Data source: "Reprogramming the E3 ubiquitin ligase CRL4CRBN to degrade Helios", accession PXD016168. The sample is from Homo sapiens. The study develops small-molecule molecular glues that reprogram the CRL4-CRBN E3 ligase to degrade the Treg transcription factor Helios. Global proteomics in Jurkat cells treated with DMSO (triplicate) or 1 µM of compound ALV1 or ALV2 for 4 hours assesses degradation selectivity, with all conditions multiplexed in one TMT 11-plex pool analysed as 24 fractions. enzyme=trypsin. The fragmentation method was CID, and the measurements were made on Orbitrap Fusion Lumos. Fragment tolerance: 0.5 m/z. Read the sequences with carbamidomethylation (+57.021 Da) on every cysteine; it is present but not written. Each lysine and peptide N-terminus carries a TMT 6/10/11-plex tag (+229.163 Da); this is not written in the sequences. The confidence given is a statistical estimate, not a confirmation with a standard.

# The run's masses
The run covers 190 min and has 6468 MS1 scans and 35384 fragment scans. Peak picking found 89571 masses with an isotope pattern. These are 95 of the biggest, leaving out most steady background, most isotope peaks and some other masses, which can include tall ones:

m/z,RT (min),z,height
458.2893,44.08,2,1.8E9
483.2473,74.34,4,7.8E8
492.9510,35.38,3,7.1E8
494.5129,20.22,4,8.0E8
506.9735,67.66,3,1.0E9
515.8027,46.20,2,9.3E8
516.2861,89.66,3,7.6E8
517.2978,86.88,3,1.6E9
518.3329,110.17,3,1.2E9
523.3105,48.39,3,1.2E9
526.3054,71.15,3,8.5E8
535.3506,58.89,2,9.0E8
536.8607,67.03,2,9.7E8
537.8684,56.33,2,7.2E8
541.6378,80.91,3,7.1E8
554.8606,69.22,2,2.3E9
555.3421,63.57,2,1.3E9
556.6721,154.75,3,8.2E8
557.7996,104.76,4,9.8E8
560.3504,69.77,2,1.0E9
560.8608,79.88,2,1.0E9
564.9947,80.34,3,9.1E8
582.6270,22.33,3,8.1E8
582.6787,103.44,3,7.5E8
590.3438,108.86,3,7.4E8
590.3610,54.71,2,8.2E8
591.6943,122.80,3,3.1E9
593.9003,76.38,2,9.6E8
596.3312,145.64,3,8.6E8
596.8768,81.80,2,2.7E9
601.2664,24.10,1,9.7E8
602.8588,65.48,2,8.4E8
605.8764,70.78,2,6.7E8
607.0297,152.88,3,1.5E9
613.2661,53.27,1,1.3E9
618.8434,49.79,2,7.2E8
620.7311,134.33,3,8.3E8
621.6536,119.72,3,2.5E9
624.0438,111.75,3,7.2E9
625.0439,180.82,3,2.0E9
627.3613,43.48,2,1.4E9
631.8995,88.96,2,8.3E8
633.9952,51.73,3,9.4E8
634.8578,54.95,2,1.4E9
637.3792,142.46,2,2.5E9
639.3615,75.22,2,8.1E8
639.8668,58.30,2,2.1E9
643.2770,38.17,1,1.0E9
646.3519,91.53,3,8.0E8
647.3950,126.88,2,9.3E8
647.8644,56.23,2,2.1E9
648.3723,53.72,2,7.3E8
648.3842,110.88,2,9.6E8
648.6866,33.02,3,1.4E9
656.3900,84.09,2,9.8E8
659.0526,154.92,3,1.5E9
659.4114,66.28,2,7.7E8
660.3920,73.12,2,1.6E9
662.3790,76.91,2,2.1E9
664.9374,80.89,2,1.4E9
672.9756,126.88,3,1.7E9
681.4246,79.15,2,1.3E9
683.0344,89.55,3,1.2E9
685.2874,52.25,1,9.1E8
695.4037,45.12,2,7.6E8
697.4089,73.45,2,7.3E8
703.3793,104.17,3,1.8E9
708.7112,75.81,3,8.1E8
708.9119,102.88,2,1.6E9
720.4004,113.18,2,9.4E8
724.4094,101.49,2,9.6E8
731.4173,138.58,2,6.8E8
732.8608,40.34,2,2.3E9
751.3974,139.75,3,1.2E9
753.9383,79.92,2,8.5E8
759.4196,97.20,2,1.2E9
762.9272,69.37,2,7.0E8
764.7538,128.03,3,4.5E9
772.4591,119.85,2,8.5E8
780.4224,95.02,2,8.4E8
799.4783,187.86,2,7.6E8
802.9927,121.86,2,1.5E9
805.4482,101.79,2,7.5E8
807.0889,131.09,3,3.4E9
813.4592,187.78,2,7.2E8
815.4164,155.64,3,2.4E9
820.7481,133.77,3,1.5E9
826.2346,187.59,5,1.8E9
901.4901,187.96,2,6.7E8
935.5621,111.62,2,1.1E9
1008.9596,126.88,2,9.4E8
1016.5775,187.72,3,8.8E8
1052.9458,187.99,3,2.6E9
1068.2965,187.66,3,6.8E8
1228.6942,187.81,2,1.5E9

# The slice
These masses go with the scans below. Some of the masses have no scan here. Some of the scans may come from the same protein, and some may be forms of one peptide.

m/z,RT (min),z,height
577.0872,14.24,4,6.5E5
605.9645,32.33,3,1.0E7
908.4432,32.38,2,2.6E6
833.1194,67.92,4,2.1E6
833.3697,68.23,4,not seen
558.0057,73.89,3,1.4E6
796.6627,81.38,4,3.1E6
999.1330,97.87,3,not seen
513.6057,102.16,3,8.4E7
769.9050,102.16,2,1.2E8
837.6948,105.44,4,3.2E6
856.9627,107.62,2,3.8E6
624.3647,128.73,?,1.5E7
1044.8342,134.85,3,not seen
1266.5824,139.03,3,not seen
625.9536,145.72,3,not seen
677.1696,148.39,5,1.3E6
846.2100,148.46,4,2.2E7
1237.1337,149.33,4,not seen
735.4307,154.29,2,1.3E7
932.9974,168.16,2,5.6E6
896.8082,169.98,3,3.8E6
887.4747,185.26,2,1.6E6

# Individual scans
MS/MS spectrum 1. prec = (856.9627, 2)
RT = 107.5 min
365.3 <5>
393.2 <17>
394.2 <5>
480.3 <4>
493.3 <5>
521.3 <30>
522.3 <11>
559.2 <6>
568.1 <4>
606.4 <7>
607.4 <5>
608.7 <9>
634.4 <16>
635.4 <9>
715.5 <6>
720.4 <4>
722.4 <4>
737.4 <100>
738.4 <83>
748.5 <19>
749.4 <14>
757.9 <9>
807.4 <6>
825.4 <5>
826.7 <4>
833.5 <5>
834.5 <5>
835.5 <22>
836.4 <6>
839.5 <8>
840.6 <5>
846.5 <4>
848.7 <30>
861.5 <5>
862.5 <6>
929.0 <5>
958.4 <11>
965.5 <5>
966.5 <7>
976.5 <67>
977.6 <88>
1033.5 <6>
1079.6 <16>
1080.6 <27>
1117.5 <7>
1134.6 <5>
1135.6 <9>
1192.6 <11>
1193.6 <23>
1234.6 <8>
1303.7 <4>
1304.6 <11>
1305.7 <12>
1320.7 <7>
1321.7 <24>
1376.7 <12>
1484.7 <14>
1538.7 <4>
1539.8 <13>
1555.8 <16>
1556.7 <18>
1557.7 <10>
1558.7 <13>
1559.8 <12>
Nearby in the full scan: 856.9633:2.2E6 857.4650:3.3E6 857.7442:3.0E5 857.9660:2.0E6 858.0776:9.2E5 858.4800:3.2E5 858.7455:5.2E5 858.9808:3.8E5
Call: YQINIDGTVAAYR
Posterior probability: 0.99
Also possible: none
Protein: Protein O-glucosyltransferase 2 (POGLUT2, Q6UW63)
Fragment matches:
365.3 <5> a1
393.2 <17> b1
394.2 <5> b1 M+1
480.3 <4> y4
493.3 <5> a2
521.3 <30> b2
522.3 <11> b2 M+1
559.2 <6> unknown
568.1 <4> unknown
606.4 <7> a3
607.4 <5> unknown
608.7 <9> unknown
634.4 <16> b3
635.4 <9> unknown
715.5 <6> unknown
720.4 <4> unknown
722.4 <4> unknown
737.4 <100> y7
738.4 <83> unknown
748.5 <19> b4
749.4 <14> unknown
757.9 <9> unknown
807.4 <6> unknown
825.4 <5> unknown
826.7 <4> unknown
833.5 <5> a5
834.5 <5> y8-H2O
835.5 <22> unknown
836.4 <6> unknown
839.5 <8> unknown
840.6 <5> unknown
846.5 <4> unknown
848.7 <30> unknown
861.5 <5> b5
862.5 <6> unknown
929.0 <5> unknown
958.4 <11> unknown
965.5 <5> y9
966.5 <7> unknown
976.5 <67> b6
977.6 <88> unknown
1033.5 <6> b7
1079.6 <16> y10
1080.6 <27> unknown
1117.5 <7> b8-NH3
1134.6 <5> b8
1135.6 <9> unknown
1192.6 <11> y11
1193.6 <23> unknown
1234.6 <8> unknown
1303.7 <4> y12-NH3
1304.6 <11> b10
1305.7 <12> unknown
1320.7 <7> y12
1321.7 <24> unknown
1376.7 <12> unknown
1484.7 <14> unknown
1538.7 <4> b12
1539.8 <13> unknown
1555.8 <16> unknown
1556.7 <18> unknown
1557.7 <10> unknown
1558.7 <13> unknown
1559.8 <12> unknown

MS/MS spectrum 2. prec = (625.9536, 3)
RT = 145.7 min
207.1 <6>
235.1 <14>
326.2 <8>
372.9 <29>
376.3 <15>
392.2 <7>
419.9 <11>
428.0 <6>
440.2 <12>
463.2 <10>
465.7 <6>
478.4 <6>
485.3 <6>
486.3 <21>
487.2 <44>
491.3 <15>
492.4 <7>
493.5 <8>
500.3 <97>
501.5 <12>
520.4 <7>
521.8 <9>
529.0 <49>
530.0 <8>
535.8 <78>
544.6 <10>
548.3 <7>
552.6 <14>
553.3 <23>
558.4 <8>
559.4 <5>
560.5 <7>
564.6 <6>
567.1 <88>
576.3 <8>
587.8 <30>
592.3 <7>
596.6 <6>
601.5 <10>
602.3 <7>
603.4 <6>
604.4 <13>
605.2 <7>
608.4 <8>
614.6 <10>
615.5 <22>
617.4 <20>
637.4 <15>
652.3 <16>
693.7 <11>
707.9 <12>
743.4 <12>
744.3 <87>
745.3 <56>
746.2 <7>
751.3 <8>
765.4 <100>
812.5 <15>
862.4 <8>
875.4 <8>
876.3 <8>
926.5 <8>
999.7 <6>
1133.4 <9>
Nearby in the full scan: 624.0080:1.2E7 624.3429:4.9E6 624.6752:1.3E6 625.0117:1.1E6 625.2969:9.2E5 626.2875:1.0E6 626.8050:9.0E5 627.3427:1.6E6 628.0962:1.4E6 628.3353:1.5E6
Call: no confident match

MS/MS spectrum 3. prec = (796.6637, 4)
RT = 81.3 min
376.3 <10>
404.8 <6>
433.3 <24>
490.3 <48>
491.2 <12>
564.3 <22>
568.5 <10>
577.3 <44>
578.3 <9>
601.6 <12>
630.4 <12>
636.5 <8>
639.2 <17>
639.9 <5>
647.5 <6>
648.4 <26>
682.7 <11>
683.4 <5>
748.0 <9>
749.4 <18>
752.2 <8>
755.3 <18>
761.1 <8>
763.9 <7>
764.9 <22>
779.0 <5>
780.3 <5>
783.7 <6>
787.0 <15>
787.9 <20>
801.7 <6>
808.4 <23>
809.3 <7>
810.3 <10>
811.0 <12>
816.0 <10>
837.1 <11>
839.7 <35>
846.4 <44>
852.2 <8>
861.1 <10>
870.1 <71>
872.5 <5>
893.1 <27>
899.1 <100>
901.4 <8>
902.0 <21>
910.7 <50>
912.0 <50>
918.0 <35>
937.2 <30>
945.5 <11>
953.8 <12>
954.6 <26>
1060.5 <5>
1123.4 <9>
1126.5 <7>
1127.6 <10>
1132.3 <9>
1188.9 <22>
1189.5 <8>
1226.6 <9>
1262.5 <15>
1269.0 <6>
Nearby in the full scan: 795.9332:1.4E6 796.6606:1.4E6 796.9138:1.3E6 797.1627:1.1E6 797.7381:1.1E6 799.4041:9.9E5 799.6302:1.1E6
Call: T[-18.0106]NHIGHTGYLNTVTVSPDGSLCASGGK
Posterior probability: 0.55
Also possible: TNHIGHT[-18.0106]GYLNTVTVSPDGSLCASGGK (confidence 0.15); TNHIGHTGYLNT[-18.0106]VTVSPDGSLCASGGK (confidence 0.15)
The doubt is over which residue is modified.
Protein: Small ribosomal subunit protein RACK1 (RACK1, P63244)
Fragment matches for the first candidate:
376.3 <10> y1
404.8 <6> y6++
433.3 <24> y2
490.3 <48> y3
491.2 <12> y3 M+1
564.3 <22> b3
568.5 <10> unknown
577.3 <44> y4
578.3 <9> y4 M+1
601.6 <12> unknown
630.4 <12> unknown
636.5 <8> b16+++
639.2 <17> unknown
639.9 <5> unknown
647.5 <6> unknown
648.4 <26> y5
682.7 <11> unknown
683.4 <5> unknown
748.0 <9> unknown
749.4 <18> unknown
752.2 <8> unknown
755.3 <18> b20+++
761.1 <8> b12++
763.9 <7> unknown
764.9 <22> unknown
779.0 <5> unknown
780.3 <5> unknown
783.7 <6> unknown
787.0 <15> unknown
787.9 <20> unknown
801.7 <6> unknown
808.4 <23> y6
809.3 <7> y6 M+1
810.3 <10> b13++
811.0 <12> unknown
816.0 <10> unknown
837.1 <11> unknown
839.7 <35> unknown
846.4 <44> b22+++
852.2 <8> b14-H2O++
861.1 <10> b14++
870.1 <71> b23+++
872.5 <5> unknown
893.1 <27> unknown
899.1 <100> b24+++
901.4 <8> b15-H2O++
902.0 <21> unknown
910.7 <50> b15++
912.0 <50> unknown
918.0 <35> b25+++
937.2 <30> b26+++
945.5 <11> unknown
953.8 <12> unknown
954.6 <26> unknown
1060.5 <5> b18++
1123.4 <9> unknown
1126.5 <7> unknown
1127.6 <10> unknown
1132.3 <9> b20++
1188.9 <22> b21++
1189.5 <8> unknown
1226.6 <9> unknown
1262.5 <15> unknown
1269.0 <6> unknown

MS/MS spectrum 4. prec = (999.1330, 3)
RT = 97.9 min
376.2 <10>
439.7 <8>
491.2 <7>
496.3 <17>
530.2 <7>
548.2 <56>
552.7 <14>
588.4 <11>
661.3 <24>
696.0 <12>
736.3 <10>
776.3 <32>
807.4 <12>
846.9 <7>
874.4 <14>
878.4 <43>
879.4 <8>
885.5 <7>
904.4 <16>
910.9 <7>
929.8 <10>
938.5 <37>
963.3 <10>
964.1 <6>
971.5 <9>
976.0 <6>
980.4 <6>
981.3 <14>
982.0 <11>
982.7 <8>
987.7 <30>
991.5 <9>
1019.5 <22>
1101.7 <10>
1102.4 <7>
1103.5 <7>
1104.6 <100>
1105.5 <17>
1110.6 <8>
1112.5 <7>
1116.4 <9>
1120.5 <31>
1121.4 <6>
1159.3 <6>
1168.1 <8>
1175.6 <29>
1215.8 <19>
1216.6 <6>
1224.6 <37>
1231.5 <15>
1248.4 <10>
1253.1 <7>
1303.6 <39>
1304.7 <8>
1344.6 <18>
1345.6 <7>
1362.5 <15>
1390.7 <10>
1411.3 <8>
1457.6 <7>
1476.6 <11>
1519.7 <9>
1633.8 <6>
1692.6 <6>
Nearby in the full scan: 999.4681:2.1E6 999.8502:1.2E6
Call: SNSSMAALIAQSENNQTDQDLGDNSR
Posterior probability: 0.99
Also possible: none
Protein: Protein AF-10 (MLLT10, P55197)
Fragment matches:
376.2 <10> y3
439.7 <8> b7++
491.2 <7> y4
496.3 <17> b8++
530.2 <7> y5-H2O
548.2 <56> y5
552.7 <14> b9++
588.4 <11> b4-NH3 or b10++
661.3 <24> y6
696.0 <12> b12++
736.3 <10> b5
776.3 <32> y7
807.4 <12> b6
846.9 <7> y15++
874.4 <14> b15++
878.4 <43> b7
879.4 <8> b7 M+1
885.5 <7> unknown
904.4 <16> y8
910.9 <7> y16++
929.8 <10> unknown
938.5 <37> b16++
963.3 <10> unknown
964.1 <6> unknown
971.5 <9> unknown
976.0 <6> unknown
980.4 <6> unknown
981.3 <14> unknown
982.0 <11> unknown
982.7 <8> unknown
987.7 <30> unknown
991.5 <9> b8
1019.5 <22> y9
1101.7 <10> b19-H2O++
1102.4 <7> y10-H2O
1103.5 <7> unknown
1104.6 <100> b9
1105.5 <17> b9 M+1
1110.6 <8> b19++
1112.5 <7> unknown
1116.4 <9> unknown
1120.5 <31> y10
1121.4 <6> y10 M+1
1159.3 <6> b20-H2O++
1168.1 <8> b20++
1175.6 <29> b10
1215.8 <19> b21-H2O++
1216.6 <6> unknown
1224.6 <37> b21++
1231.5 <15> unknown
1248.4 <10> y11
1253.1 <7> b22++
1303.6 <39> b11
1304.7 <8> b11 M+1
1344.6 <18> y12-H2O
1345.6 <7> unknown
1362.5 <15> y12
1390.7 <10> b12
1411.3 <8> b25++
1457.6 <7> unknown
1476.6 <11> y13
1519.7 <9> b13
1633.8 <6> b14
1692.6 <6> y15

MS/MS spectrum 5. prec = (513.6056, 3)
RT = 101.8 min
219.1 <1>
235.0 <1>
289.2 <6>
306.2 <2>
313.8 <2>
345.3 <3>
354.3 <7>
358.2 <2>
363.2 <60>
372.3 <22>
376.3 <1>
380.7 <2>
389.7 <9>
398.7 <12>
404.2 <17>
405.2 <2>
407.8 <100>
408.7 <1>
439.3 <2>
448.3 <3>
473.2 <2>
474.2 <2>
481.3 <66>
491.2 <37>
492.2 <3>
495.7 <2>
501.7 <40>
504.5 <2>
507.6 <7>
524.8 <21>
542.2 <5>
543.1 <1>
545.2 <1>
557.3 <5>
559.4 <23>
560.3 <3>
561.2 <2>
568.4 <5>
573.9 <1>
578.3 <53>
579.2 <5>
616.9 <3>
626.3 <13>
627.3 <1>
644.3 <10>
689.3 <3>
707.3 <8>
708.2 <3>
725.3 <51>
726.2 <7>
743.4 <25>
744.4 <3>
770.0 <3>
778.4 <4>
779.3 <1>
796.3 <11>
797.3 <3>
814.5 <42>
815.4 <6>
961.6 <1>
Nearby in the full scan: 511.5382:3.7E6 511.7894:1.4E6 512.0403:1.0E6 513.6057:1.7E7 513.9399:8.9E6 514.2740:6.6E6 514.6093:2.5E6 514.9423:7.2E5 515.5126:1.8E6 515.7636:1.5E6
Call: DVLSVAFSSDNR
Posterior probability: 0.99
Also possible: none
Protein: Small ribosomal subunit protein RACK1 (RACK1, P63244)
Fragment matches:
219.1 <1> unknown
235.0 <1> unknown
289.2 <6> y2
306.2 <2> unknown
313.8 <2> unknown
345.3 <3> b1
354.3 <7> y6-H2O++
358.2 <2> unknown
363.2 <60> y6++
372.3 <22> b5++
376.3 <1> unknown
380.7 <2> unknown
389.7 <9> y7-H2O++
398.7 <12> y7++ or b6-H2O++
404.2 <17> y3
405.2 <2> y3 M+1
407.8 <100> b6++
408.7 <1> unknown
439.3 <2> unknown
448.3 <3> y8++
473.2 <2> unknown
474.2 <2> unknown
481.3 <66> b7++
491.2 <37> y4
492.2 <3> y4 M+1
495.7 <2> unknown
501.7 <40> unknown
504.5 <2> unknown
507.6 <7> p-H2O+++
524.8 <21> b8++
542.2 <5> unknown
543.1 <1> unknown
545.2 <1> unknown
557.3 <5> b3
559.4 <23> b9-H2O++
560.3 <3> unknown
561.2 <2> unknown
568.4 <5> b9++
573.9 <1> unknown
578.3 <53> y5
579.2 <5> y5 M+1
616.9 <3> b10-H2O++
626.3 <13> b10++ or b4-H2O
627.3 <1> unknown
644.3 <10> b4
689.3 <3> unknown
707.3 <8> y6-H2O
708.2 <3> unknown
725.3 <51> y6
726.2 <7> y6 M+1
743.4 <25> b5
744.4 <3> b5 M+1
770.0 <3> unknown
778.4 <4> y7-H2O
779.3 <1> y7-H2O M+1
796.3 <11> y7
797.3 <3> y7 M+1
814.5 <42> b6
815.4 <6> b6 M+1
961.6 <1> b7

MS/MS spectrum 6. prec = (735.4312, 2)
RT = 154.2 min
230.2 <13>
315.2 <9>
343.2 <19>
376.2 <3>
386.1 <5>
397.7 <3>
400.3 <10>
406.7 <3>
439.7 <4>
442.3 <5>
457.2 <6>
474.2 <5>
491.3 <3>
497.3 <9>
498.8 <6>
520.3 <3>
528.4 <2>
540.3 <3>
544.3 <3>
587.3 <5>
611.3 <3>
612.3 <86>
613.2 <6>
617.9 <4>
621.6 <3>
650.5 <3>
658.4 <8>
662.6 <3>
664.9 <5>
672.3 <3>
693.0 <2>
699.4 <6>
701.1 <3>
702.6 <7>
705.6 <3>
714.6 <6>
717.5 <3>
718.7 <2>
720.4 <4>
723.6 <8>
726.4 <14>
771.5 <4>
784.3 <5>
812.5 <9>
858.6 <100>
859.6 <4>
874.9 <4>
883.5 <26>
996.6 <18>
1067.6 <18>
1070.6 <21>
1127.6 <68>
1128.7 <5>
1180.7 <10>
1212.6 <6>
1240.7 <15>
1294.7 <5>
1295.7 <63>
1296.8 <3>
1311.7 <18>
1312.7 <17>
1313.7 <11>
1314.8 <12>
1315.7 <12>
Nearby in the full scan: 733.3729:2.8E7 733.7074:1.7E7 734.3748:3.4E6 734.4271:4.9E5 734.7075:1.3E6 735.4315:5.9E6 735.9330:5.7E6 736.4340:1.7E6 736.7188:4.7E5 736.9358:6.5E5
Call: LGPDSLALALDR
Posterior probability: 0.99
Also possible: none
Protein: Tubulin polyglutamylase complex subunit 1 (TPGS1, Q6ZTW0)
Fragment matches:
230.2 <13> unknown
315.2 <9> a1
343.2 <19> b1
376.2 <3> unknown
386.1 <5> unknown
397.7 <3> unknown
400.3 <10> b2
406.7 <3> unknown
439.7 <4> unknown
442.3 <5> unknown
457.2 <6> y4-NH3
474.2 <5> y4
491.3 <3> unknown
497.3 <9> b3
498.8 <6> unknown
520.3 <3> unknown
528.4 <2> unknown
540.3 <3> unknown
544.3 <3> unknown
587.3 <5> y5
611.3 <3> unknown
612.3 <86> b4
613.2 <6> b4 M+1
617.9 <4> unknown
621.6 <3> unknown
650.5 <3> unknown
658.4 <8> y6
662.6 <3> unknown
664.9 <5> unknown
672.3 <3> unknown
693.0 <2> unknown
699.4 <6> b5
701.1 <3> unknown
702.6 <7> unknown
705.6 <3> unknown
714.6 <6> unknown
717.5 <3> unknown
718.7 <2> unknown
720.4 <4> unknown
723.6 <8> unknown
726.4 <14> p-H2O++
771.5 <4> y7
784.3 <5> unknown
812.5 <9> b6
858.6 <100> y8
859.6 <4> y8 M+1
874.9 <4> unknown
883.5 <26> b7
996.6 <18> b8
1067.6 <18> b9
1070.6 <21> y10
1127.6 <68> y11
1128.7 <5> y11 M+1
1180.7 <10> b10
1212.6 <6> unknown
1240.7 <15> unknown
1294.7 <5> unknown
1295.7 <63> b11
1296.8 <3> b11 M+1
1311.7 <18> unknown
1312.7 <17> unknown
1313.7 <11> unknown
1314.8 <12> unknown
1315.7 <12> unknown

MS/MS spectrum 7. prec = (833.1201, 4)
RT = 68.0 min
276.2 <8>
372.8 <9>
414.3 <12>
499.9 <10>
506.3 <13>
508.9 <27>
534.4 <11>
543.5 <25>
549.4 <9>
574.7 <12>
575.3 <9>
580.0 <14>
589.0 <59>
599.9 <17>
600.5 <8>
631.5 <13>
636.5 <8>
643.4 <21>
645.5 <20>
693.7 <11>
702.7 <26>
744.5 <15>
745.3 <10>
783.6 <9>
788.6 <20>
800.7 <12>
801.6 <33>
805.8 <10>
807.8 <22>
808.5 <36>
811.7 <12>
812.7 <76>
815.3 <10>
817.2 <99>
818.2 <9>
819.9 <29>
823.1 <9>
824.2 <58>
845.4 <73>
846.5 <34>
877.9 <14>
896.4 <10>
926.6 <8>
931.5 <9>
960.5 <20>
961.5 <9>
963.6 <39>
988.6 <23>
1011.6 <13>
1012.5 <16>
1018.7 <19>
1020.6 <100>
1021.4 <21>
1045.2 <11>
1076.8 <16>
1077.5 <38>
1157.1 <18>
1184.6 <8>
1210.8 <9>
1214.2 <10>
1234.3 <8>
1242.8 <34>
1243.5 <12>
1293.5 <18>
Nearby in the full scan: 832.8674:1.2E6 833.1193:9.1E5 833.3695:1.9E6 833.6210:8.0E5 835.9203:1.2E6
Call: LYHTTGNCINGDDCM[+15.9949]FSHDPLTEETR as its M+1 isotope
Posterior probability: 0.60
Also possible: LYHTTGNCIN[+0.9840]GDDCM[+15.9949]FSHDPLTEETR (confidence 0.35)
Deamidation and a 13C precursor both add about 1 Da.
Protein: Zinc finger CCCH domain-containing protein 4 (ZC3H4, Q9UPT8)
Fragment matches for the first candidate:
276.2 <8> y2
372.8 <9> b4++
414.3 <12> unknown
499.9 <10> unknown
506.3 <13> b2
508.9 <27> b7++
534.4 <11> y4
543.5 <25> unknown
549.4 <9> y9++
574.7 <12> unknown
575.3 <9> unknown
580.0 <14> unknown
589.0 <59> b8++
599.9 <17> unknown
600.5 <8> unknown
631.5 <13> unknown
636.5 <8> unknown
643.4 <21> b3
645.5 <20> b9++
693.7 <11> unknown
702.7 <26> unknown
744.5 <15> b4
745.3 <10> unknown
783.6 <9> unknown
788.6 <20> b12++
800.7 <12> unknown
801.6 <33> unknown
805.8 <10> unknown
807.8 <22> unknown
808.5 <36> unknown
811.7 <12> unknown
812.7 <76> unknown
815.3 <10> unknown
817.2 <99> unknown
818.2 <9> unknown
819.9 <29> y13++
823.1 <9> unknown
824.2 <58> unknown
845.4 <73> y7 or b5
846.5 <34> unknown
877.9 <14> unknown
896.4 <10> unknown
926.6 <8> unknown
931.5 <9> unknown
960.5 <20> y8
961.5 <9> y8 M+1
963.6 <39> y16++
988.6 <23> unknown
1011.6 <13> unknown
1012.5 <16> unknown
1018.7 <19> b24+++
1020.6 <100> y17++
1021.4 <21> unknown
1045.2 <11> unknown
1076.8 <16> y18++
1077.5 <38> unknown
1157.1 <18> y19++
1184.6 <8> y10
1210.8 <9> unknown
1214.2 <10> y20++
1234.3 <8> unknown
1242.8 <34> b19++ or y21++
1243.5 <12> unknown
1293.5 <18> y22++

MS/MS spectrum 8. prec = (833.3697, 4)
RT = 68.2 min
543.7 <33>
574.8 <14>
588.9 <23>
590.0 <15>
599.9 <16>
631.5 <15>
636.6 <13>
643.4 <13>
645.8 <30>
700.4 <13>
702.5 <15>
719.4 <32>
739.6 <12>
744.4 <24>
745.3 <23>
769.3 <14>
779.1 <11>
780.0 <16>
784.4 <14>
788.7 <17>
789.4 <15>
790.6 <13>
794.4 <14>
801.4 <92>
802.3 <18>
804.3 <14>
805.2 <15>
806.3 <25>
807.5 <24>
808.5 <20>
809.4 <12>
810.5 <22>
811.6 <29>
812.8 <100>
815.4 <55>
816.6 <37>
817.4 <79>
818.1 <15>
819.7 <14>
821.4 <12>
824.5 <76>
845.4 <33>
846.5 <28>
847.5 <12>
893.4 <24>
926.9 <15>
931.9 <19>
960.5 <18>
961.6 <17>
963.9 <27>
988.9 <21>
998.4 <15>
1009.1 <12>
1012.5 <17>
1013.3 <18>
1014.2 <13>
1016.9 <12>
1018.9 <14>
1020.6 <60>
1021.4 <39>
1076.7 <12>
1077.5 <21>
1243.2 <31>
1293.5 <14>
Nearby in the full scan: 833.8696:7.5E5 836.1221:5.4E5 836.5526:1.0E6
Call: LYHTTGNCINGDDCM[+15.9949]FSHDPLTEETR as its M+2 isotope
Posterior probability: 0.55
Also possible: none
Protein: Zinc finger CCCH domain-containing protein 4 (ZC3H4, Q9UPT8), if the peptide is right
Fragment matches:
543.7 <33> unknown
574.8 <14> unknown
588.9 <23> b8++
590.0 <15> unknown
599.9 <16> unknown
631.5 <15> unknown
636.6 <13> unknown
643.4 <13> b3
645.8 <30> b9++
700.4 <13> unknown
702.5 <15> b10++
719.4 <32> unknown
739.6 <12> unknown
744.4 <24> b4
745.3 <23> unknown
769.3 <14> unknown
779.1 <11> unknown
780.0 <16> unknown
784.4 <14> unknown
788.7 <17> b12++
789.4 <15> unknown
790.6 <13> unknown
794.4 <14> unknown
801.4 <92> unknown
802.3 <18> unknown
804.3 <14> unknown
805.2 <15> unknown
806.3 <25> unknown
807.5 <24> unknown
808.5 <20> unknown
809.4 <12> unknown
810.5 <22> unknown
811.6 <29> unknown
812.8 <100> unknown
815.4 <55> unknown
816.6 <37> unknown
817.4 <79> unknown
818.1 <15> unknown
819.7 <14> unknown
821.4 <12> unknown
824.5 <76> unknown
845.4 <33> y7 or b5
846.5 <28> unknown
847.5 <12> unknown
893.4 <24> unknown
926.9 <15> unknown
931.9 <19> unknown
960.5 <18> y8
961.6 <17> unknown
963.9 <27> unknown
988.9 <21> unknown
998.4 <15> unknown
1009.1 <12> unknown
1012.5 <17> unknown
1013.3 <18> unknown
1014.2 <13> unknown
1016.9 <12> unknown
1018.9 <14> unknown
1020.6 <60> y17++
1021.4 <39> unknown
1076.7 <12> unknown
1077.5 <21> unknown
1243.2 <31> unknown
1293.5 <14> unknown

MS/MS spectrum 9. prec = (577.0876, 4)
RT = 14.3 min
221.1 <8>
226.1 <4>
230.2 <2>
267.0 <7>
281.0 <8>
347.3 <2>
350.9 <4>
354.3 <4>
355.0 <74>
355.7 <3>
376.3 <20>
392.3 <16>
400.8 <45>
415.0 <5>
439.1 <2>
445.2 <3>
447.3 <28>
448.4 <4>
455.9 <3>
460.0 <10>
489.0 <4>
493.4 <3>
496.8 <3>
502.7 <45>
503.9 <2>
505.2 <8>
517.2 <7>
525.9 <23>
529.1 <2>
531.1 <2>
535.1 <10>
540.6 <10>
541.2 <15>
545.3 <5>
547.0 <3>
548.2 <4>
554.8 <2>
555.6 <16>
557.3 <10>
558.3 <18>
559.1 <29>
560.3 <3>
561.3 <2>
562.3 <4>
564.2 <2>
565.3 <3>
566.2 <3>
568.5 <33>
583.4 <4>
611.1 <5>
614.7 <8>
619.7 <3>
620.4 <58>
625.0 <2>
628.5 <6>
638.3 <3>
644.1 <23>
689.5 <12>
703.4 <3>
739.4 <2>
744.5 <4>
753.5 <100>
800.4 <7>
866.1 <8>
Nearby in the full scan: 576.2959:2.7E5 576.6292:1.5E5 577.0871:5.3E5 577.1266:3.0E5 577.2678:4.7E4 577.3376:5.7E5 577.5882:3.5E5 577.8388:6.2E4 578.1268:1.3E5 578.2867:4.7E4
Call: TPHQKPTEQPQQAK
Posterior probability: 0.99
Also possible: none
Protein: NFX1-type zinc finger-containing protein 1 (ZNFX1, Q9P2E3)
Fragment matches:
221.1 <8> unknown
226.1 <4> unknown
230.2 <2> unknown
267.0 <7> unknown
281.0 <8> unknown
347.3 <2> unknown
350.9 <4> unknown
354.3 <4> unknown
355.0 <74> unknown
355.7 <3> unknown
376.3 <20> y1
392.3 <16> unknown
400.8 <45> y5++
415.0 <5> unknown
439.1 <2> unknown
445.2 <3> unknown
447.3 <28> y2
448.4 <4> y2 M+1
455.9 <3> unknown
460.0 <10> b8+++
489.0 <4> unknown
493.4 <3> unknown
496.8 <3> unknown
502.7 <45> b9+++
503.9 <2> unknown
505.2 <8> unknown
517.2 <7> unknown
525.9 <23> b5++
529.1 <2> unknown
531.1 <2> unknown
535.1 <10> b10+++
540.6 <10> unknown
541.2 <15> unknown
545.3 <5> unknown
547.0 <3> unknown
548.2 <4> unknown
554.8 <2> unknown
555.6 <16> unknown
557.3 <10> y3-H2O
558.3 <18> y3-NH3
559.1 <29> unknown
560.3 <3> unknown
561.3 <2> unknown
562.3 <4> unknown
564.2 <2> unknown
565.3 <3> b3
566.2 <3> unknown
568.5 <33> unknown
583.4 <4> unknown
611.1 <5> unknown
614.7 <8> unknown
619.7 <3> unknown
620.4 <58> b12+++
625.0 <2> unknown
628.5 <6> y9++
638.3 <3> unknown
644.1 <23> b13+++
689.5 <12> b8++
703.4 <3> y4
739.4 <2> unknown
744.5 <4> unknown
753.5 <100> b9++
800.4 <7> y5
866.1 <8> b11++

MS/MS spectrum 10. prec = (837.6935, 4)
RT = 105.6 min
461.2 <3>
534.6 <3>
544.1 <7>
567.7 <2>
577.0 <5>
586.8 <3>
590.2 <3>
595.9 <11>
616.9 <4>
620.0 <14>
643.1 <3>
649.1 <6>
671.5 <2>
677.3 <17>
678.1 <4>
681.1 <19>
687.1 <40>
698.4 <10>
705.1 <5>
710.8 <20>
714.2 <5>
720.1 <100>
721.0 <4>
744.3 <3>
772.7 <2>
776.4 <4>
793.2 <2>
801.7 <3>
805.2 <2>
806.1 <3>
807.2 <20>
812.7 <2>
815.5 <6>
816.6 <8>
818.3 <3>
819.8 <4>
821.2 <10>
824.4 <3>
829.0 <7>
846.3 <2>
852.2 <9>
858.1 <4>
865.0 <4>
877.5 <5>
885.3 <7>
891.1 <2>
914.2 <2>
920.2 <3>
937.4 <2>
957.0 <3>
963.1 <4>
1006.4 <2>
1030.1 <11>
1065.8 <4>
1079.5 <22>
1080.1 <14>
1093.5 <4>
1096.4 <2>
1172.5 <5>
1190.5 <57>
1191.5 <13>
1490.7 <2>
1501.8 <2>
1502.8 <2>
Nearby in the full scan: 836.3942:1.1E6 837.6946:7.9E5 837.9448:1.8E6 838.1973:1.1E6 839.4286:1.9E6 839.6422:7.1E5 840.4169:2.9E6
Call: RPALPVQLQYPHVESNVPSETVSEASQR
Posterior probability: 0.99
Also possible: none
Protein: Centriolar and ciliogenesis-associated protein HYLS1 (HYLS1, Q96M11)
Fragment matches:
461.2 <3> y4
534.6 <3> unknown
544.1 <7> unknown
567.7 <2> unknown
577.0 <5> unknown
586.8 <3> unknown
590.2 <3> y5
595.9 <11> y11++
616.9 <4> b9++
620.0 <14> b14+++
643.1 <3> unknown
649.1 <6> unknown
671.5 <2> unknown
677.3 <17> y6
678.1 <4> y6 M+1
681.1 <19> unknown
687.1 <40> b16+++
698.4 <10> b10++
705.1 <5> unknown
710.8 <20> unknown
714.2 <5> unknown
720.1 <100> b17+++
721.0 <4> unknown
744.3 <3> unknown
772.7 <2> unknown
776.4 <4> y7
793.2 <2> unknown
801.7 <3> unknown
805.2 <2> unknown
806.1 <3> unknown
807.2 <20> unknown
812.7 <2> unknown
815.5 <6> b12++
816.6 <8> unknown
818.3 <3> unknown
819.8 <4> unknown
821.2 <10> unknown
824.4 <3> unknown
829.0 <7> unknown
846.3 <2> unknown
852.2 <9> unknown
858.1 <4> unknown
865.0 <4> b13++
877.5 <5> y8
885.3 <7> unknown
891.1 <2> unknown
914.2 <2> unknown
920.2 <3> unknown
937.4 <2> unknown
957.0 <3> unknown
963.1 <4> unknown
1006.4 <2> y9
1030.1 <11> b16++
1065.8 <4> unknown
1079.5 <22> b17++
1080.1 <14> unknown
1093.5 <4> y10
1096.4 <2> unknown
1172.5 <5> unknown
1190.5 <57> y11
1191.5 <13> y11 M+1
1490.7 <2> y14
1501.8 <2> unknown
1502.8 <2> unknown

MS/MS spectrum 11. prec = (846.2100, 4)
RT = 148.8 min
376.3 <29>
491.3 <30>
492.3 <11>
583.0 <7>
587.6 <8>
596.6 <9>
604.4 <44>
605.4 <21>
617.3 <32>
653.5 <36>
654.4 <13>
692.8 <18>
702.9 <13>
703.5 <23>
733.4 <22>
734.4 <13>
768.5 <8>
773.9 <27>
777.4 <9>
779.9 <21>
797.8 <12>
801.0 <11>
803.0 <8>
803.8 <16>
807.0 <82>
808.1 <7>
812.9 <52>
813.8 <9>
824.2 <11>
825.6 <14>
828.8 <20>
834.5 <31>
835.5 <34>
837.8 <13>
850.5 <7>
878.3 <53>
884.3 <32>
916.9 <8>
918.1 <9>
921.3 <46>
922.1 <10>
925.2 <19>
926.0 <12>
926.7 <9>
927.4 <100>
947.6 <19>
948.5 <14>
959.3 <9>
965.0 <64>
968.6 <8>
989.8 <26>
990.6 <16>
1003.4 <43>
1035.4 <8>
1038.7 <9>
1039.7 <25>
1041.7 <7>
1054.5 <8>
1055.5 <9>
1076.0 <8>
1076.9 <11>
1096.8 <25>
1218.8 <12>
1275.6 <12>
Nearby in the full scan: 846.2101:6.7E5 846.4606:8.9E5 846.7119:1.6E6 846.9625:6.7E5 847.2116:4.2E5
Call: ESIFFNSHNVSKPESSSVLTELDK
Posterior probability: 0.99
Also possible: none
Protein: Inositol-tetrakisphosphate 1-kinase (ITPK1, Q13572)
Fragment matches:
376.3 <29> y1
491.3 <30> y2
492.3 <11> y2 M+1
583.0 <7> unknown
587.6 <8> unknown
596.6 <9> b8++
604.4 <44> y3
605.4 <21> y3 M+1
617.3 <32> b12+++
653.5 <36> b9++
654.4 <13> unknown
692.8 <18> unknown
702.9 <13> b10++
703.5 <23> unknown
733.4 <22> y4
734.4 <13> y4 M+1
768.5 <8> unknown
773.9 <27> unknown
777.4 <9> unknown
779.9 <21> unknown
797.8 <12> unknown
801.0 <11> unknown
803.0 <8> unknown
803.8 <16> unknown
807.0 <82> unknown
808.1 <7> unknown
812.9 <52> b18+++
813.8 <9> unknown
824.2 <11> unknown
825.6 <14> unknown
828.8 <20> unknown
834.5 <31> y5
835.5 <34> b5-H2O
837.8 <13> unknown
850.5 <7> b19+++
878.3 <53> unknown
884.3 <32> unknown
916.9 <8> unknown
918.1 <9> unknown
921.3 <46> unknown
922.1 <10> unknown
925.2 <19> b12++
926.0 <12> unknown
926.7 <9> unknown
927.4 <100> unknown
947.6 <19> y6
948.5 <14> y6 M+1
959.3 <9> unknown
965.0 <64> unknown
968.6 <8> unknown
989.8 <26> y14++
990.6 <16> unknown
1003.4 <43> unknown
1035.4 <8> unknown
1038.7 <9> unknown
1039.7 <25> unknown
1041.7 <7> unknown
1054.5 <8> b7
1055.5 <9> unknown
1076.0 <8> unknown
1076.9 <11> unknown
1096.8 <25> unknown
1218.8 <12> unknown
1275.6 <12> unknown

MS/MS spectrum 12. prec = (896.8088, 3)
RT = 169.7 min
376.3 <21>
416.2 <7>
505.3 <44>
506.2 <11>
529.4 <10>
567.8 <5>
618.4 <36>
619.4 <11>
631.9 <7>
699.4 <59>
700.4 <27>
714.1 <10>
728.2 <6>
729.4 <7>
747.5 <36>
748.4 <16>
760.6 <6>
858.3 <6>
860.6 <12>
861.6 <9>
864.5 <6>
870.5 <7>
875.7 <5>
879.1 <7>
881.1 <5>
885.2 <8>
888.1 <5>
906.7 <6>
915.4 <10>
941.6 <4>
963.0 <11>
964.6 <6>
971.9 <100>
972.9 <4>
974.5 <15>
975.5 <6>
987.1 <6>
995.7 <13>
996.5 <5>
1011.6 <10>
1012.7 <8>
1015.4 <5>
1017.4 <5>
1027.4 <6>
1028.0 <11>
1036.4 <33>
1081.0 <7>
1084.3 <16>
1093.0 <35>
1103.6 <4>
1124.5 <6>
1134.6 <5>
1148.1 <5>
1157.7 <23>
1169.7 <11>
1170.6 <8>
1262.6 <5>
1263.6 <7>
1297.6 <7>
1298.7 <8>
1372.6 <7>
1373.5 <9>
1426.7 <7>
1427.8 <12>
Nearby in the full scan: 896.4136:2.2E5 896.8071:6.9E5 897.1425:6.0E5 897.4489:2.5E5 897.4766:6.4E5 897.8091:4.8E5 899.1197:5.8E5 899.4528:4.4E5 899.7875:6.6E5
Call: WIGLPTNSAQECQNLEIEK
Posterior probability: 0.99
Also possible: none
Protein: Transcription factor Dp-2 (TFDP2, Q14188)
Fragment matches:
376.3 <21> y1
416.2 <7> b1
505.3 <44> y2
506.2 <11> y2 M+1
529.4 <10> b2
567.8 <5> unknown
618.4 <36> y3
619.4 <11> y3 M+1
631.9 <7> y8++
699.4 <59> b4
700.4 <27> b4 M+1
714.1 <10> b11++
728.2 <6> unknown
729.4 <7> y4-H2O
747.5 <36> y4
748.4 <16> y4 M+1
760.6 <6> y10++
858.3 <6> unknown
860.6 <12> y5
861.6 <9> unknown
864.5 <6> unknown
870.5 <7> unknown
875.7 <5> unknown
879.1 <7> unknown
881.1 <5> unknown
885.2 <8> unknown
888.1 <5> unknown
906.7 <6> unknown
915.4 <10> b14++
941.6 <4> unknown
963.0 <11> b15-H2O++ or b15-NH3++
964.6 <6> unknown
971.9 <100> b15++
972.9 <4> unknown
974.5 <15> y6
975.5 <6> y6 M+1
987.1 <6> unknown
995.7 <13> y15++
996.5 <5> unknown
1011.6 <10> b7
1012.7 <8> b7 M+1
1015.4 <5> unknown
1017.4 <5> unknown
1027.4 <6> unknown
1028.0 <11> unknown
1036.4 <33> b16++
1081.0 <7> unknown
1084.3 <16> unknown
1093.0 <35> b17++
1103.6 <4> unknown
1124.5 <6> unknown
1134.6 <5> unknown
1148.1 <5> b18-H2O++
1157.7 <23> unknown
1169.7 <11> b9
1170.6 <8> b9 M+1
1262.6 <5> y8
1263.6 <7> unknown
1297.6 <7> b10
1298.7 <8> unknown
1372.6 <7> unknown
1373.5 <9> unknown
1426.7 <7> b11
1427.8 <12> unknown

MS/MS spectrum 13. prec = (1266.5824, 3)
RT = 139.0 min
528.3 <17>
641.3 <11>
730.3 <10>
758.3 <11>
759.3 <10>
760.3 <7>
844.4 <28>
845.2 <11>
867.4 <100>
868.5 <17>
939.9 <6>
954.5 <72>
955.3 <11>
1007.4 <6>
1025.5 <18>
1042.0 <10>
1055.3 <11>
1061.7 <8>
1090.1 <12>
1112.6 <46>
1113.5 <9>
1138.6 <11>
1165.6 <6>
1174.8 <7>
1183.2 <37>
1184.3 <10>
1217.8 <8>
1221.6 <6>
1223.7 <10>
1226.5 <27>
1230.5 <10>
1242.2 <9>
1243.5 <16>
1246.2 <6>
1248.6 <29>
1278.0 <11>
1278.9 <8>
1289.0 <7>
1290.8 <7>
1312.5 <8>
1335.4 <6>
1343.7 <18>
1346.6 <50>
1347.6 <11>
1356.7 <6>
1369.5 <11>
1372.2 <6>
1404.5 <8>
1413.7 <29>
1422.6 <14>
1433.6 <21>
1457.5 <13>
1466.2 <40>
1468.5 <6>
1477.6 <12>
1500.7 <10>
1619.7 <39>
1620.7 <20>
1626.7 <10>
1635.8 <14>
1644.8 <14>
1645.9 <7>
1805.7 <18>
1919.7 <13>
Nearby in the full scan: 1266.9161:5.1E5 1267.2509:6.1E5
Call: GAEQDNPNQYSWGENYAGSSGLMSASPELGPAQR
Posterior probability: 0.99
Also possible: none
Protein: 4'-phosphopantetheine phosphatase (PANK4, Q9NVE7)
Fragment matches:
528.3 <17> y5
641.3 <11> y6
730.3 <10> b5
758.3 <11> unknown
759.3 <10> unknown
760.3 <7> unknown
844.4 <28> b6
845.2 <11> b6 M+1
867.4 <100> y8
868.5 <17> y8 M+1
939.9 <6> y19++
954.5 <72> y9
955.3 <11> unknown
1007.4 <6> y10-H2O
1025.5 <18> y10
1042.0 <10> b16++
1055.3 <11> b8
1061.7 <8> y21++
1090.1 <12> y22++
1112.6 <46> y11
1113.5 <9> y11 M+1
1138.6 <11> unknown
1165.6 <6> b9-H2O
1174.8 <7> unknown
1183.2 <37> y23++
1184.3 <10> unknown
1217.8 <8> unknown
1221.6 <6> b21++
1223.7 <10> unknown
1226.5 <27> y24++ or y12-NH3
1230.5 <10> unknown
1242.2 <9> unknown
1243.5 <16> y12
1246.2 <6> unknown
1248.6 <29> unknown
1278.0 <11> b22++
1278.9 <8> unknown
1289.0 <7> unknown
1290.8 <7> unknown
1312.5 <8> unknown
1335.4 <6> unknown
1343.7 <18> b23++
1346.6 <50> b10
1347.6 <11> b10 M+1
1356.7 <6> y13
1369.5 <11> unknown
1372.2 <6> y26++
1404.5 <8> unknown
1413.7 <29> y14
1422.6 <14> b25++
1433.6 <21> b11
1457.5 <13> unknown
1466.2 <40> b26++
1468.5 <6> unknown
1477.6 <12> y28++
1500.7 <10> y15
1619.7 <39> b12
1620.7 <20> b12 M+1
1626.7 <10> b29-H2O++ or y17-H2O
1635.8 <14> b29++
1644.8 <14> y17
1645.9 <7> y17 M+1
1805.7 <18> b14
1919.7 <13> b15

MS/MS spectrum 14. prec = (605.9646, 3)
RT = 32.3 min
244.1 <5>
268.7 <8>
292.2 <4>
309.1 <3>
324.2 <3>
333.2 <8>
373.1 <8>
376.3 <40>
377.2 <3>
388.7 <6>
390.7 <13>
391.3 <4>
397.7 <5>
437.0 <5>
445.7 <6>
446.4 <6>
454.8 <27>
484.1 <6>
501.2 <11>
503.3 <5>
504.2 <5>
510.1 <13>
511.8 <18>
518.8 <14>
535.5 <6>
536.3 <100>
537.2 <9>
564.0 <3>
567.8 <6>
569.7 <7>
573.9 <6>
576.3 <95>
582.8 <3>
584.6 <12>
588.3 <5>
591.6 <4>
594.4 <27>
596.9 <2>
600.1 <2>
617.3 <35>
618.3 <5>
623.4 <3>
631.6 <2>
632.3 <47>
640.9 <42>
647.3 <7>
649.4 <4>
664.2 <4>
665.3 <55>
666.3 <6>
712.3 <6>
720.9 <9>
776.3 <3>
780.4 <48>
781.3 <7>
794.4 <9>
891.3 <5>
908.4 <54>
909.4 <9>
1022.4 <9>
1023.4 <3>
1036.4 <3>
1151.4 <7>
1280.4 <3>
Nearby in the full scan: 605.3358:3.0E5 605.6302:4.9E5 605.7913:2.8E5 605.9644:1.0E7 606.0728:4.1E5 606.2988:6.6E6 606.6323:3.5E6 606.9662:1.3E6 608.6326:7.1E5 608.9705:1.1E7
Call: NCLYQNEECK
Posterior probability: 0.99
Also possible: none
Protein: Rotatin (RTTN, Q86VV8)
Fragment matches:
244.1 <5> unknown
268.7 <8> y2++
292.2 <4> unknown
309.1 <3> unknown
324.2 <3> unknown
333.2 <8> y3++
373.1 <8> unknown
376.3 <40> y1
377.2 <3> y1 M+1
388.7 <6> unknown
390.7 <13> b4++
391.3 <4> unknown
397.7 <5> y4++
437.0 <5> unknown
445.7 <6> unknown
446.4 <6> unknown
454.8 <27> y5++ or b5++
484.1 <6> unknown
501.2 <11> unknown
503.3 <5> unknown
504.2 <5> b2
510.1 <13> y6-H2O++ or y6-NH3++
511.8 <18> b6++
518.8 <14> y6++
535.5 <6> unknown
536.3 <100> y2
537.2 <9> y2 M+1
564.0 <3> unknown
567.8 <6> unknown
569.7 <7> unknown
573.9 <6> unknown
576.3 <95> b7++
582.8 <3> unknown
584.6 <12> unknown
588.3 <5> unknown
591.6 <4> unknown
594.4 <27> unknown
596.9 <2> unknown
600.1 <2> unknown
617.3 <35> b3
618.3 <5> b3 M+1
623.4 <3> unknown
631.6 <2> unknown
632.3 <47> unknown
640.9 <42> b8++
647.3 <7> y3-H2O
649.4 <4> unknown
664.2 <4> unknown
665.3 <55> y3
666.3 <6> y3 M+1
712.3 <6> unknown
720.9 <9> b9++
776.3 <3> y4-H2O
780.4 <48> b4
781.3 <7> b4 M+1
794.4 <9> y4
891.3 <5> unknown
908.4 <54> y5 or b5
909.4 <9> unknown
1022.4 <9> b6
1023.4 <3> b6 M+1
1036.4 <3> y6
1151.4 <7> b7
1280.4 <3> b8

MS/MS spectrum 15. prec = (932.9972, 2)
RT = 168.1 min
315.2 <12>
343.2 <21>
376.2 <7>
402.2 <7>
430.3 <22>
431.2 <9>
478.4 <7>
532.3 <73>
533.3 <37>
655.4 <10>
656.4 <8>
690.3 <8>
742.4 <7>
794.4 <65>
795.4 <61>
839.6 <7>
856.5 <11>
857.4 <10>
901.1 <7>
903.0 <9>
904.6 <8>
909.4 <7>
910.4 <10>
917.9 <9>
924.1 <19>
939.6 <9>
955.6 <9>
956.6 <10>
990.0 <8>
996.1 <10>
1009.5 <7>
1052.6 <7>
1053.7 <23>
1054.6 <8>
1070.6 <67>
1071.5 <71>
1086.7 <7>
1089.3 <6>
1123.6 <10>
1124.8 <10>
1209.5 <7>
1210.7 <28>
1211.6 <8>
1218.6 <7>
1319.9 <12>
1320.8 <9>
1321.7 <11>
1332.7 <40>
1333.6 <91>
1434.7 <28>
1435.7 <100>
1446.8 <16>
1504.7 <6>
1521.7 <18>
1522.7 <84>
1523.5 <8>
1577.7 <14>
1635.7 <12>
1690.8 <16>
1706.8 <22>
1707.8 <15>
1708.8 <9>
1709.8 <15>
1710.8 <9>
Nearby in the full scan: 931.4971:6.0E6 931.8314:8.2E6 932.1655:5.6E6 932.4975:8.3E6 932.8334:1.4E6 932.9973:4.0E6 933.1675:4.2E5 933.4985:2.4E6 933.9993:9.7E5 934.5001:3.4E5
Call: ISPQSN[+0.9840]VDFDLMLR
Posterior probability: 0.90
Also possible: none
Protein: Methyltransferase-like 26 (METTL26, Q96S19)
Fragment matches:
315.2 <12> a1
343.2 <21> b1
376.2 <7> unknown
402.2 <7> unknown
430.3 <22> b2
431.2 <9> b2 M+1
478.4 <7> unknown
532.3 <73> y4
533.3 <37> unknown
655.4 <10> b4
656.4 <8> unknown
690.3 <8> unknown
742.4 <7> b5
794.4 <65> y6
795.4 <61> unknown
839.6 <7> b6-H2O
856.5 <11> unknown
857.4 <10> b6
901.1 <7> unknown
903.0 <9> unknown
904.6 <8> unknown
909.4 <7> y7
910.4 <10> unknown
917.9 <9> unknown
924.1 <19> p-H2O++
939.6 <9> b7-NH3
955.6 <9> unknown
956.6 <10> b7
990.0 <8> unknown
996.1 <10> unknown
1009.5 <7> unknown
1052.6 <7> unknown
1053.7 <23> unknown
1054.6 <8> unknown
1070.6 <67> unknown
1071.5 <71> b8
1086.7 <7> unknown
1089.3 <6> unknown
1123.6 <10> y9
1124.8 <10> unknown
1209.5 <7> unknown
1210.7 <28> y10
1211.6 <8> y10 M+1
1218.6 <7> b9
1319.9 <12> unknown
1320.8 <9> unknown
1321.7 <11> y11-NH3
1332.7 <40> unknown
1333.6 <91> b10
1434.7 <28> unknown
1435.7 <100> y12
1446.8 <16> b11
1504.7 <6> y13-H2O
1521.7 <18> unknown
1522.7 <84> y13
1523.5 <8> y13 M+1
1577.7 <14> b12
1635.7 <12> unknown
1690.8 <16> b13
1706.8 <22> unknown
1707.8 <15> unknown
1708.8 <9> unknown
1709.8 <15> unknown
1710.8 <9> unknown

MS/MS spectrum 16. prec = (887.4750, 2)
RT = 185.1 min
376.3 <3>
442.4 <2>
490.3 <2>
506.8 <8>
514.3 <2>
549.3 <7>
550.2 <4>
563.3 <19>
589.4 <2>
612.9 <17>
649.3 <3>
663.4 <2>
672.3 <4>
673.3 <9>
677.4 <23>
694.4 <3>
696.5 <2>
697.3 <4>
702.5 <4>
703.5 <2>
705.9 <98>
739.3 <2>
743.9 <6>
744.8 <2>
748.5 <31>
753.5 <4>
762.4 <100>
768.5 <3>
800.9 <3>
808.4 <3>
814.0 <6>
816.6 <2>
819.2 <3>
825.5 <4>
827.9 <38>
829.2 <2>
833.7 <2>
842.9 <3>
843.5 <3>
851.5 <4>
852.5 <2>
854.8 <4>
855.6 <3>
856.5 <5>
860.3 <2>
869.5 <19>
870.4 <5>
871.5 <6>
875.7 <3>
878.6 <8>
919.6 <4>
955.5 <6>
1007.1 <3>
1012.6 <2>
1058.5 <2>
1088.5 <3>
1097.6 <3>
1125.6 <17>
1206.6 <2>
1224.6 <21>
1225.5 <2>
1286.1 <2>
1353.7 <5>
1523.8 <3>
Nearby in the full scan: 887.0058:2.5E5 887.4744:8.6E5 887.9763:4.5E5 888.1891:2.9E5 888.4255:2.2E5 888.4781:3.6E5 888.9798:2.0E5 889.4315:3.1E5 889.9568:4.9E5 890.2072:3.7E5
Call: unidentified

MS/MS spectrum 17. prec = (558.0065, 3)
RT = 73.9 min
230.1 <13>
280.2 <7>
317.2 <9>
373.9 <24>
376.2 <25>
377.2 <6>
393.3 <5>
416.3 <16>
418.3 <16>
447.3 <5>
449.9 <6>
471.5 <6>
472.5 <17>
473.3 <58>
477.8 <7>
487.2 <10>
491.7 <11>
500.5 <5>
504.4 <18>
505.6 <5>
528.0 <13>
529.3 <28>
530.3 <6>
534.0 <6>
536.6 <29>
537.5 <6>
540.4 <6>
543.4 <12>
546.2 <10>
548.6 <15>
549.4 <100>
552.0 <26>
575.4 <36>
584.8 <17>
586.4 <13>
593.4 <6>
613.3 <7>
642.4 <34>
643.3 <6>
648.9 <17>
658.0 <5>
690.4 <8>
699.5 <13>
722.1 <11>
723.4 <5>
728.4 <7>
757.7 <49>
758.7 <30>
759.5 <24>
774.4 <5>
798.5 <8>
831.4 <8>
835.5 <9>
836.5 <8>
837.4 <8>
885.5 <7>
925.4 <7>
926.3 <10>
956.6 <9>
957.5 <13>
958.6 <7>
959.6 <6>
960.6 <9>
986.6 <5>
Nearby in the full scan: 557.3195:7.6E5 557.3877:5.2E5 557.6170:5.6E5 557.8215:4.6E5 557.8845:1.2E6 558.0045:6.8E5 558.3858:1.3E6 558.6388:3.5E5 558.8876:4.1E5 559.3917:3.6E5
Call: KFTFDAGAK
Posterior probability: 0.99
Also possible: none
Protein: Polyribonucleotide 5'-hydroxyl-kinase Clp1 (CLP1, Q92989)
Fragment matches:
230.1 <13> unknown
280.2 <7> unknown
317.2 <9> unknown
373.9 <24> unknown
376.2 <25> y1
377.2 <6> y1 M+1
393.3 <5> unknown
416.3 <16> unknown
418.3 <16> b3++
447.3 <5> y2
449.9 <6> unknown
471.5 <6> unknown
472.5 <17> unknown
473.3 <58> unknown
477.8 <7> unknown
487.2 <10> y3-NH3
491.7 <11> b4++
500.5 <5> unknown
504.4 <18> y3
505.6 <5> unknown
528.0 <13> unknown
529.3 <28> unknown
530.3 <6> unknown
534.0 <6> unknown
536.6 <29> unknown
537.5 <6> unknown
540.4 <6> unknown
543.4 <12> y8++
546.2 <10> unknown
548.6 <15> unknown
549.4 <100> b5++
552.0 <26> p-H2O+++
575.4 <36> y4
584.8 <17> b6++
586.4 <13> unknown
593.4 <6> unknown
613.3 <7> b7++
642.4 <34> unknown
643.3 <6> unknown
648.9 <17> b8++
658.0 <5> unknown
690.4 <8> y5
699.5 <13> unknown
722.1 <11> unknown
723.4 <5> unknown
728.4 <7> unknown
757.7 <49> unknown
758.7 <30> unknown
759.5 <24> unknown
774.4 <5> unknown
798.5 <8> unknown
831.4 <8> unknown
835.5 <9> b3
836.5 <8> unknown
837.4 <8> unknown
885.5 <7> unknown
925.4 <7> unknown
926.3 <10> unknown
956.6 <9> unknown
957.5 <13> unknown
958.6 <7> unknown
959.6 <6> unknown
960.6 <9> unknown
986.6 <5> unknown

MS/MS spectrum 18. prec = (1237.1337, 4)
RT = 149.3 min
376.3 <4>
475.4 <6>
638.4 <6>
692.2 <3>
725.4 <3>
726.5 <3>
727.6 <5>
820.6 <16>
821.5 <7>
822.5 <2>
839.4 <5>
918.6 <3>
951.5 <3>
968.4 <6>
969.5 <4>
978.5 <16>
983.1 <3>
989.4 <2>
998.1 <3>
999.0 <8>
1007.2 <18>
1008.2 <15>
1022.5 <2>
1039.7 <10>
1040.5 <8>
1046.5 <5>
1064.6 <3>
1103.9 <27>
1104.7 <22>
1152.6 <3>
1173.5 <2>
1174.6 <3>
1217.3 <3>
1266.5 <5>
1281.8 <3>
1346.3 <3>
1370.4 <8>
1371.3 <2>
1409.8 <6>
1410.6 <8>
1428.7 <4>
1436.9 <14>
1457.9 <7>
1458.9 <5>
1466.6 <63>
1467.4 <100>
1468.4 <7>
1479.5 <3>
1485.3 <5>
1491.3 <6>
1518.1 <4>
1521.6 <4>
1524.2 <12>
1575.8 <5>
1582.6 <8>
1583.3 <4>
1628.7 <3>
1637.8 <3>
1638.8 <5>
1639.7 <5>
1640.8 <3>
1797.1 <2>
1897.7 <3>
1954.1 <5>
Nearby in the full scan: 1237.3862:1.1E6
Call: KQPPGSEEAAGEPVQN[+0.9840]GAPEEEQLPPESSYSLLAENSYVK as its M+1 isotope
Posterior probability: 0.55
Also possible: KQPPGSEEAAGEPVQNGAPEEEQLPPESSYSLLAENSYVK as its M+2 isotope (confidence 0.25)
Deamidation and a 13C precursor both add about 1 Da.
Protein: AP-3 complex subunit delta-1 (AP3D1, O14617)
Fragment matches for the first candidate:
376.3 <4> y1
475.4 <6> y2
638.4 <6> y3
692.2 <3> unknown
725.4 <3> y4
726.5 <3> unknown
727.6 <5> b10++
820.6 <16> b12++
821.5 <7> unknown
822.5 <2> unknown
839.4 <5> y5
918.6 <3> b14++
951.5 <3> y6-NH3
968.4 <6> y6
969.5 <4> y6 M+1
978.5 <16> unknown
983.1 <3> unknown
989.4 <2> unknown
998.1 <3> unknown
999.0 <8> unknown
1007.2 <18> y16++
1008.2 <15> unknown
1022.5 <2> y7-NH3
1039.7 <10> y7
1040.5 <8> y7 M+1
1046.5 <5> unknown
1064.6 <3> unknown
1103.9 <27> b18++
1104.7 <22> unknown
1152.6 <3> unknown
1173.5 <2> unknown
1174.6 <3> unknown
1217.3 <3> b20++
1266.5 <5> unknown
1281.8 <3> b21++
1346.3 <3> b22++
1370.4 <8> unknown
1371.3 <2> unknown
1409.8 <6> unknown
1410.6 <8> b23++
1428.7 <4> unknown
1436.9 <14> b10-NH3
1457.9 <7> unknown
1458.9 <5> unknown
1466.6 <63> b24++
1467.4 <100> unknown
1468.4 <7> unknown
1479.5 <3> unknown
1485.3 <5> unknown
1491.3 <6> y25++
1518.1 <4> unknown
1521.6 <4> unknown
1524.2 <12> unknown
1575.8 <5> unknown
1582.6 <8> unknown
1583.3 <4> unknown
1628.7 <3> unknown
1637.8 <3> unknown
1638.8 <5> unknown
1639.7 <5> unknown
1640.8 <3> unknown
1797.1 <2> b30++
1897.7 <3> unknown
1954.1 <5> unknown

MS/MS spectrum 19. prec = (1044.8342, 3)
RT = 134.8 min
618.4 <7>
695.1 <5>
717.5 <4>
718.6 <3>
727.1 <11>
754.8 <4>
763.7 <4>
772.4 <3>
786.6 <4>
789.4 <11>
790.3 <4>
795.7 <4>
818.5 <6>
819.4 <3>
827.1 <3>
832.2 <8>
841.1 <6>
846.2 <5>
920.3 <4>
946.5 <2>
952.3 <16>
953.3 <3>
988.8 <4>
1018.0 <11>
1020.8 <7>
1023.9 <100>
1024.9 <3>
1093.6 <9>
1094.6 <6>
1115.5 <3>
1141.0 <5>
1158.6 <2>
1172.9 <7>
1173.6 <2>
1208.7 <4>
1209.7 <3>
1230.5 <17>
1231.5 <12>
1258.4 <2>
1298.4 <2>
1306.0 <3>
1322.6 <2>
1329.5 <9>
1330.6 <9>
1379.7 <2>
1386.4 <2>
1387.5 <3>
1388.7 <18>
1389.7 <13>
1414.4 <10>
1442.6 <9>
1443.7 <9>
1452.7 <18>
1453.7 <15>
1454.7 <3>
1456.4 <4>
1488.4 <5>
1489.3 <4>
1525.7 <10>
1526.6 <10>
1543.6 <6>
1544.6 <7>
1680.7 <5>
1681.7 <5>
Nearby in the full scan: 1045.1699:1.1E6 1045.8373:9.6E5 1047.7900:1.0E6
Call: DEAEDYYDVITHPM[+15.9949]DFQTVQNK
Posterior probability: 0.99
Also possible: none
Protein: Tyrosine-protein kinase BAZ1B (BAZ1B, Q9UIG0)
Fragment matches:
618.4 <7> y3
695.1 <5> unknown
717.5 <4> y4
718.6 <3> unknown
727.1 <11> y10++
754.8 <4> unknown
763.7 <4> unknown
772.4 <3> unknown
786.6 <4> unknown
789.4 <11> b5
790.3 <4> b5 M+1
795.7 <4> unknown
818.5 <6> y5
819.4 <3> y5 M+1
827.1 <3> unknown
832.2 <8> unknown
841.1 <6> unknown
846.2 <5> y12++
920.3 <4> unknown
946.5 <2> y6
952.3 <16> y14++ or b6
953.3 <3> unknown
988.8 <4> unknown
1018.0 <11> unknown
1020.8 <7> unknown
1023.9 <100> unknown
1024.9 <3> unknown
1093.6 <9> y7
1094.6 <6> y7 M+1
1115.5 <3> b7
1141.0 <5> unknown
1158.6 <2> unknown
1172.9 <7> unknown
1173.6 <2> unknown
1208.7 <4> y8
1209.7 <3> y8 M+1
1230.5 <17> b8
1231.5 <12> b8 M+1
1258.4 <2> unknown
1298.4 <2> unknown
1306.0 <3> unknown
1322.6 <2> unknown
1329.5 <9> b9
1330.6 <9> b9 M+1
1379.7 <2> unknown
1386.4 <2> unknown
1387.5 <3> unknown
1388.7 <18> unknown
1389.7 <13> unknown
1414.4 <10> unknown
1442.6 <9> b10
1443.7 <9> b10 M+1
1452.7 <18> y10
1453.7 <15> y10 M+1
1454.7 <3> unknown
1456.4 <4> unknown
1488.4 <5> unknown
1489.3 <4> unknown
1525.7 <10> b11-H2O
1526.6 <10> b11-H2O M+1
1543.6 <6> b11
1544.6 <7> b11 M+1
1680.7 <5> b12
1681.7 <5> b12 M+1

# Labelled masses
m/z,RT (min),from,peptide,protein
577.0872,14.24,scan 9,TPHQKPTEQPQQAK,ZNFX1
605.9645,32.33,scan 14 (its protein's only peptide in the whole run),NCLYQNEECK,RTTN (rests on one peptide)
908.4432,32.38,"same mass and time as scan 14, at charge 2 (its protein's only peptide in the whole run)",NCLYQNEECK,RTTN (rests on one peptide)
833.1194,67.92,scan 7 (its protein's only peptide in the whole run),LYHTTGNCINGDDCM[+15.9949]FSHDPLTEETR as its M+1 isotope (uncertain),ZC3H4 (rests on one peptide)
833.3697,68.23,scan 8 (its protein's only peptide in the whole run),LYHTTGNCINGDDCM[+15.9949]FSHDPLTEETR as its M+2 isotope (uncertain),"ZC3H4, if the peptide is right (rests on one peptide)"
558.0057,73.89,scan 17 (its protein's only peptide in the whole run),KFTFDAGAK,CLP1 (rests on one peptide)
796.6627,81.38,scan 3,T[-18.0106]NHIGHTGYLNTVTVSPDGSLCASGGK (site uncertain),RACK1
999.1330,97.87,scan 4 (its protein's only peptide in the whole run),SNSSMAALIAQSENNQTDQDLGDNSR,MLLT10 (rests on one peptide)
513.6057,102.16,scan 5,DVLSVAFSSDNR,RACK1
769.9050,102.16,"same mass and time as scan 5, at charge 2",DVLSVAFSSDNR,RACK1
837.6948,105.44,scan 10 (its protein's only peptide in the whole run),RPALPVQLQYPHVESNVPSETVSEASQR,HYLS1 (rests on one peptide)
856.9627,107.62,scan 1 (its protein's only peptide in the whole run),YQINIDGTVAAYR,POGLUT2 (rests on one peptide)
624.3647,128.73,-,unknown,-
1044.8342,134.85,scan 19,DEAEDYYDVITHPM[+15.9949]DFQTVQNK,BAZ1B
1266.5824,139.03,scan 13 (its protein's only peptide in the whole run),GAEQDNPNQYSWGENYAGSSGLMSASPELGPAQR,PANK4 (rests on one peptide)
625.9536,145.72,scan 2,unknown,-
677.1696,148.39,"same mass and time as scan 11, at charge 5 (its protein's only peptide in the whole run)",ESIFFNSHNVSKPESSSVLTELDK,ITPK1 (rests on one peptide)
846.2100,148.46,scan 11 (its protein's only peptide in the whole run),ESIFFNSHNVSKPESSSVLTELDK,ITPK1 (rests on one peptide)
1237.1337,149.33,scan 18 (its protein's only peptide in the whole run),KQPPGSEEAAGEPVQN[+0.9840]GAPEEEQLPPESSYSLLAENSYVK as its M+1 isotope (uncertain),AP3D1 (rests on one peptide)
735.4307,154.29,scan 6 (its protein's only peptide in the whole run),LGPDSLALALDR,TPGS1 (rests on one peptide)
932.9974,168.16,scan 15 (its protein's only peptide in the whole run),ISPQSN[+0.9840]VDFDLMLR,METTL26 (rests on one peptide)
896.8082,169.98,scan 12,WIGLPTNSAQECQNLEIEK,TFDP2
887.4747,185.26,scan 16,unknown,-

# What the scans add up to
- Scans 3 and 5: 2 peptides of Small ribosomal subunit protein RACK1 (RACK1, P63244). These scans cover residues 107-118 and 186-212 of its 317 residues.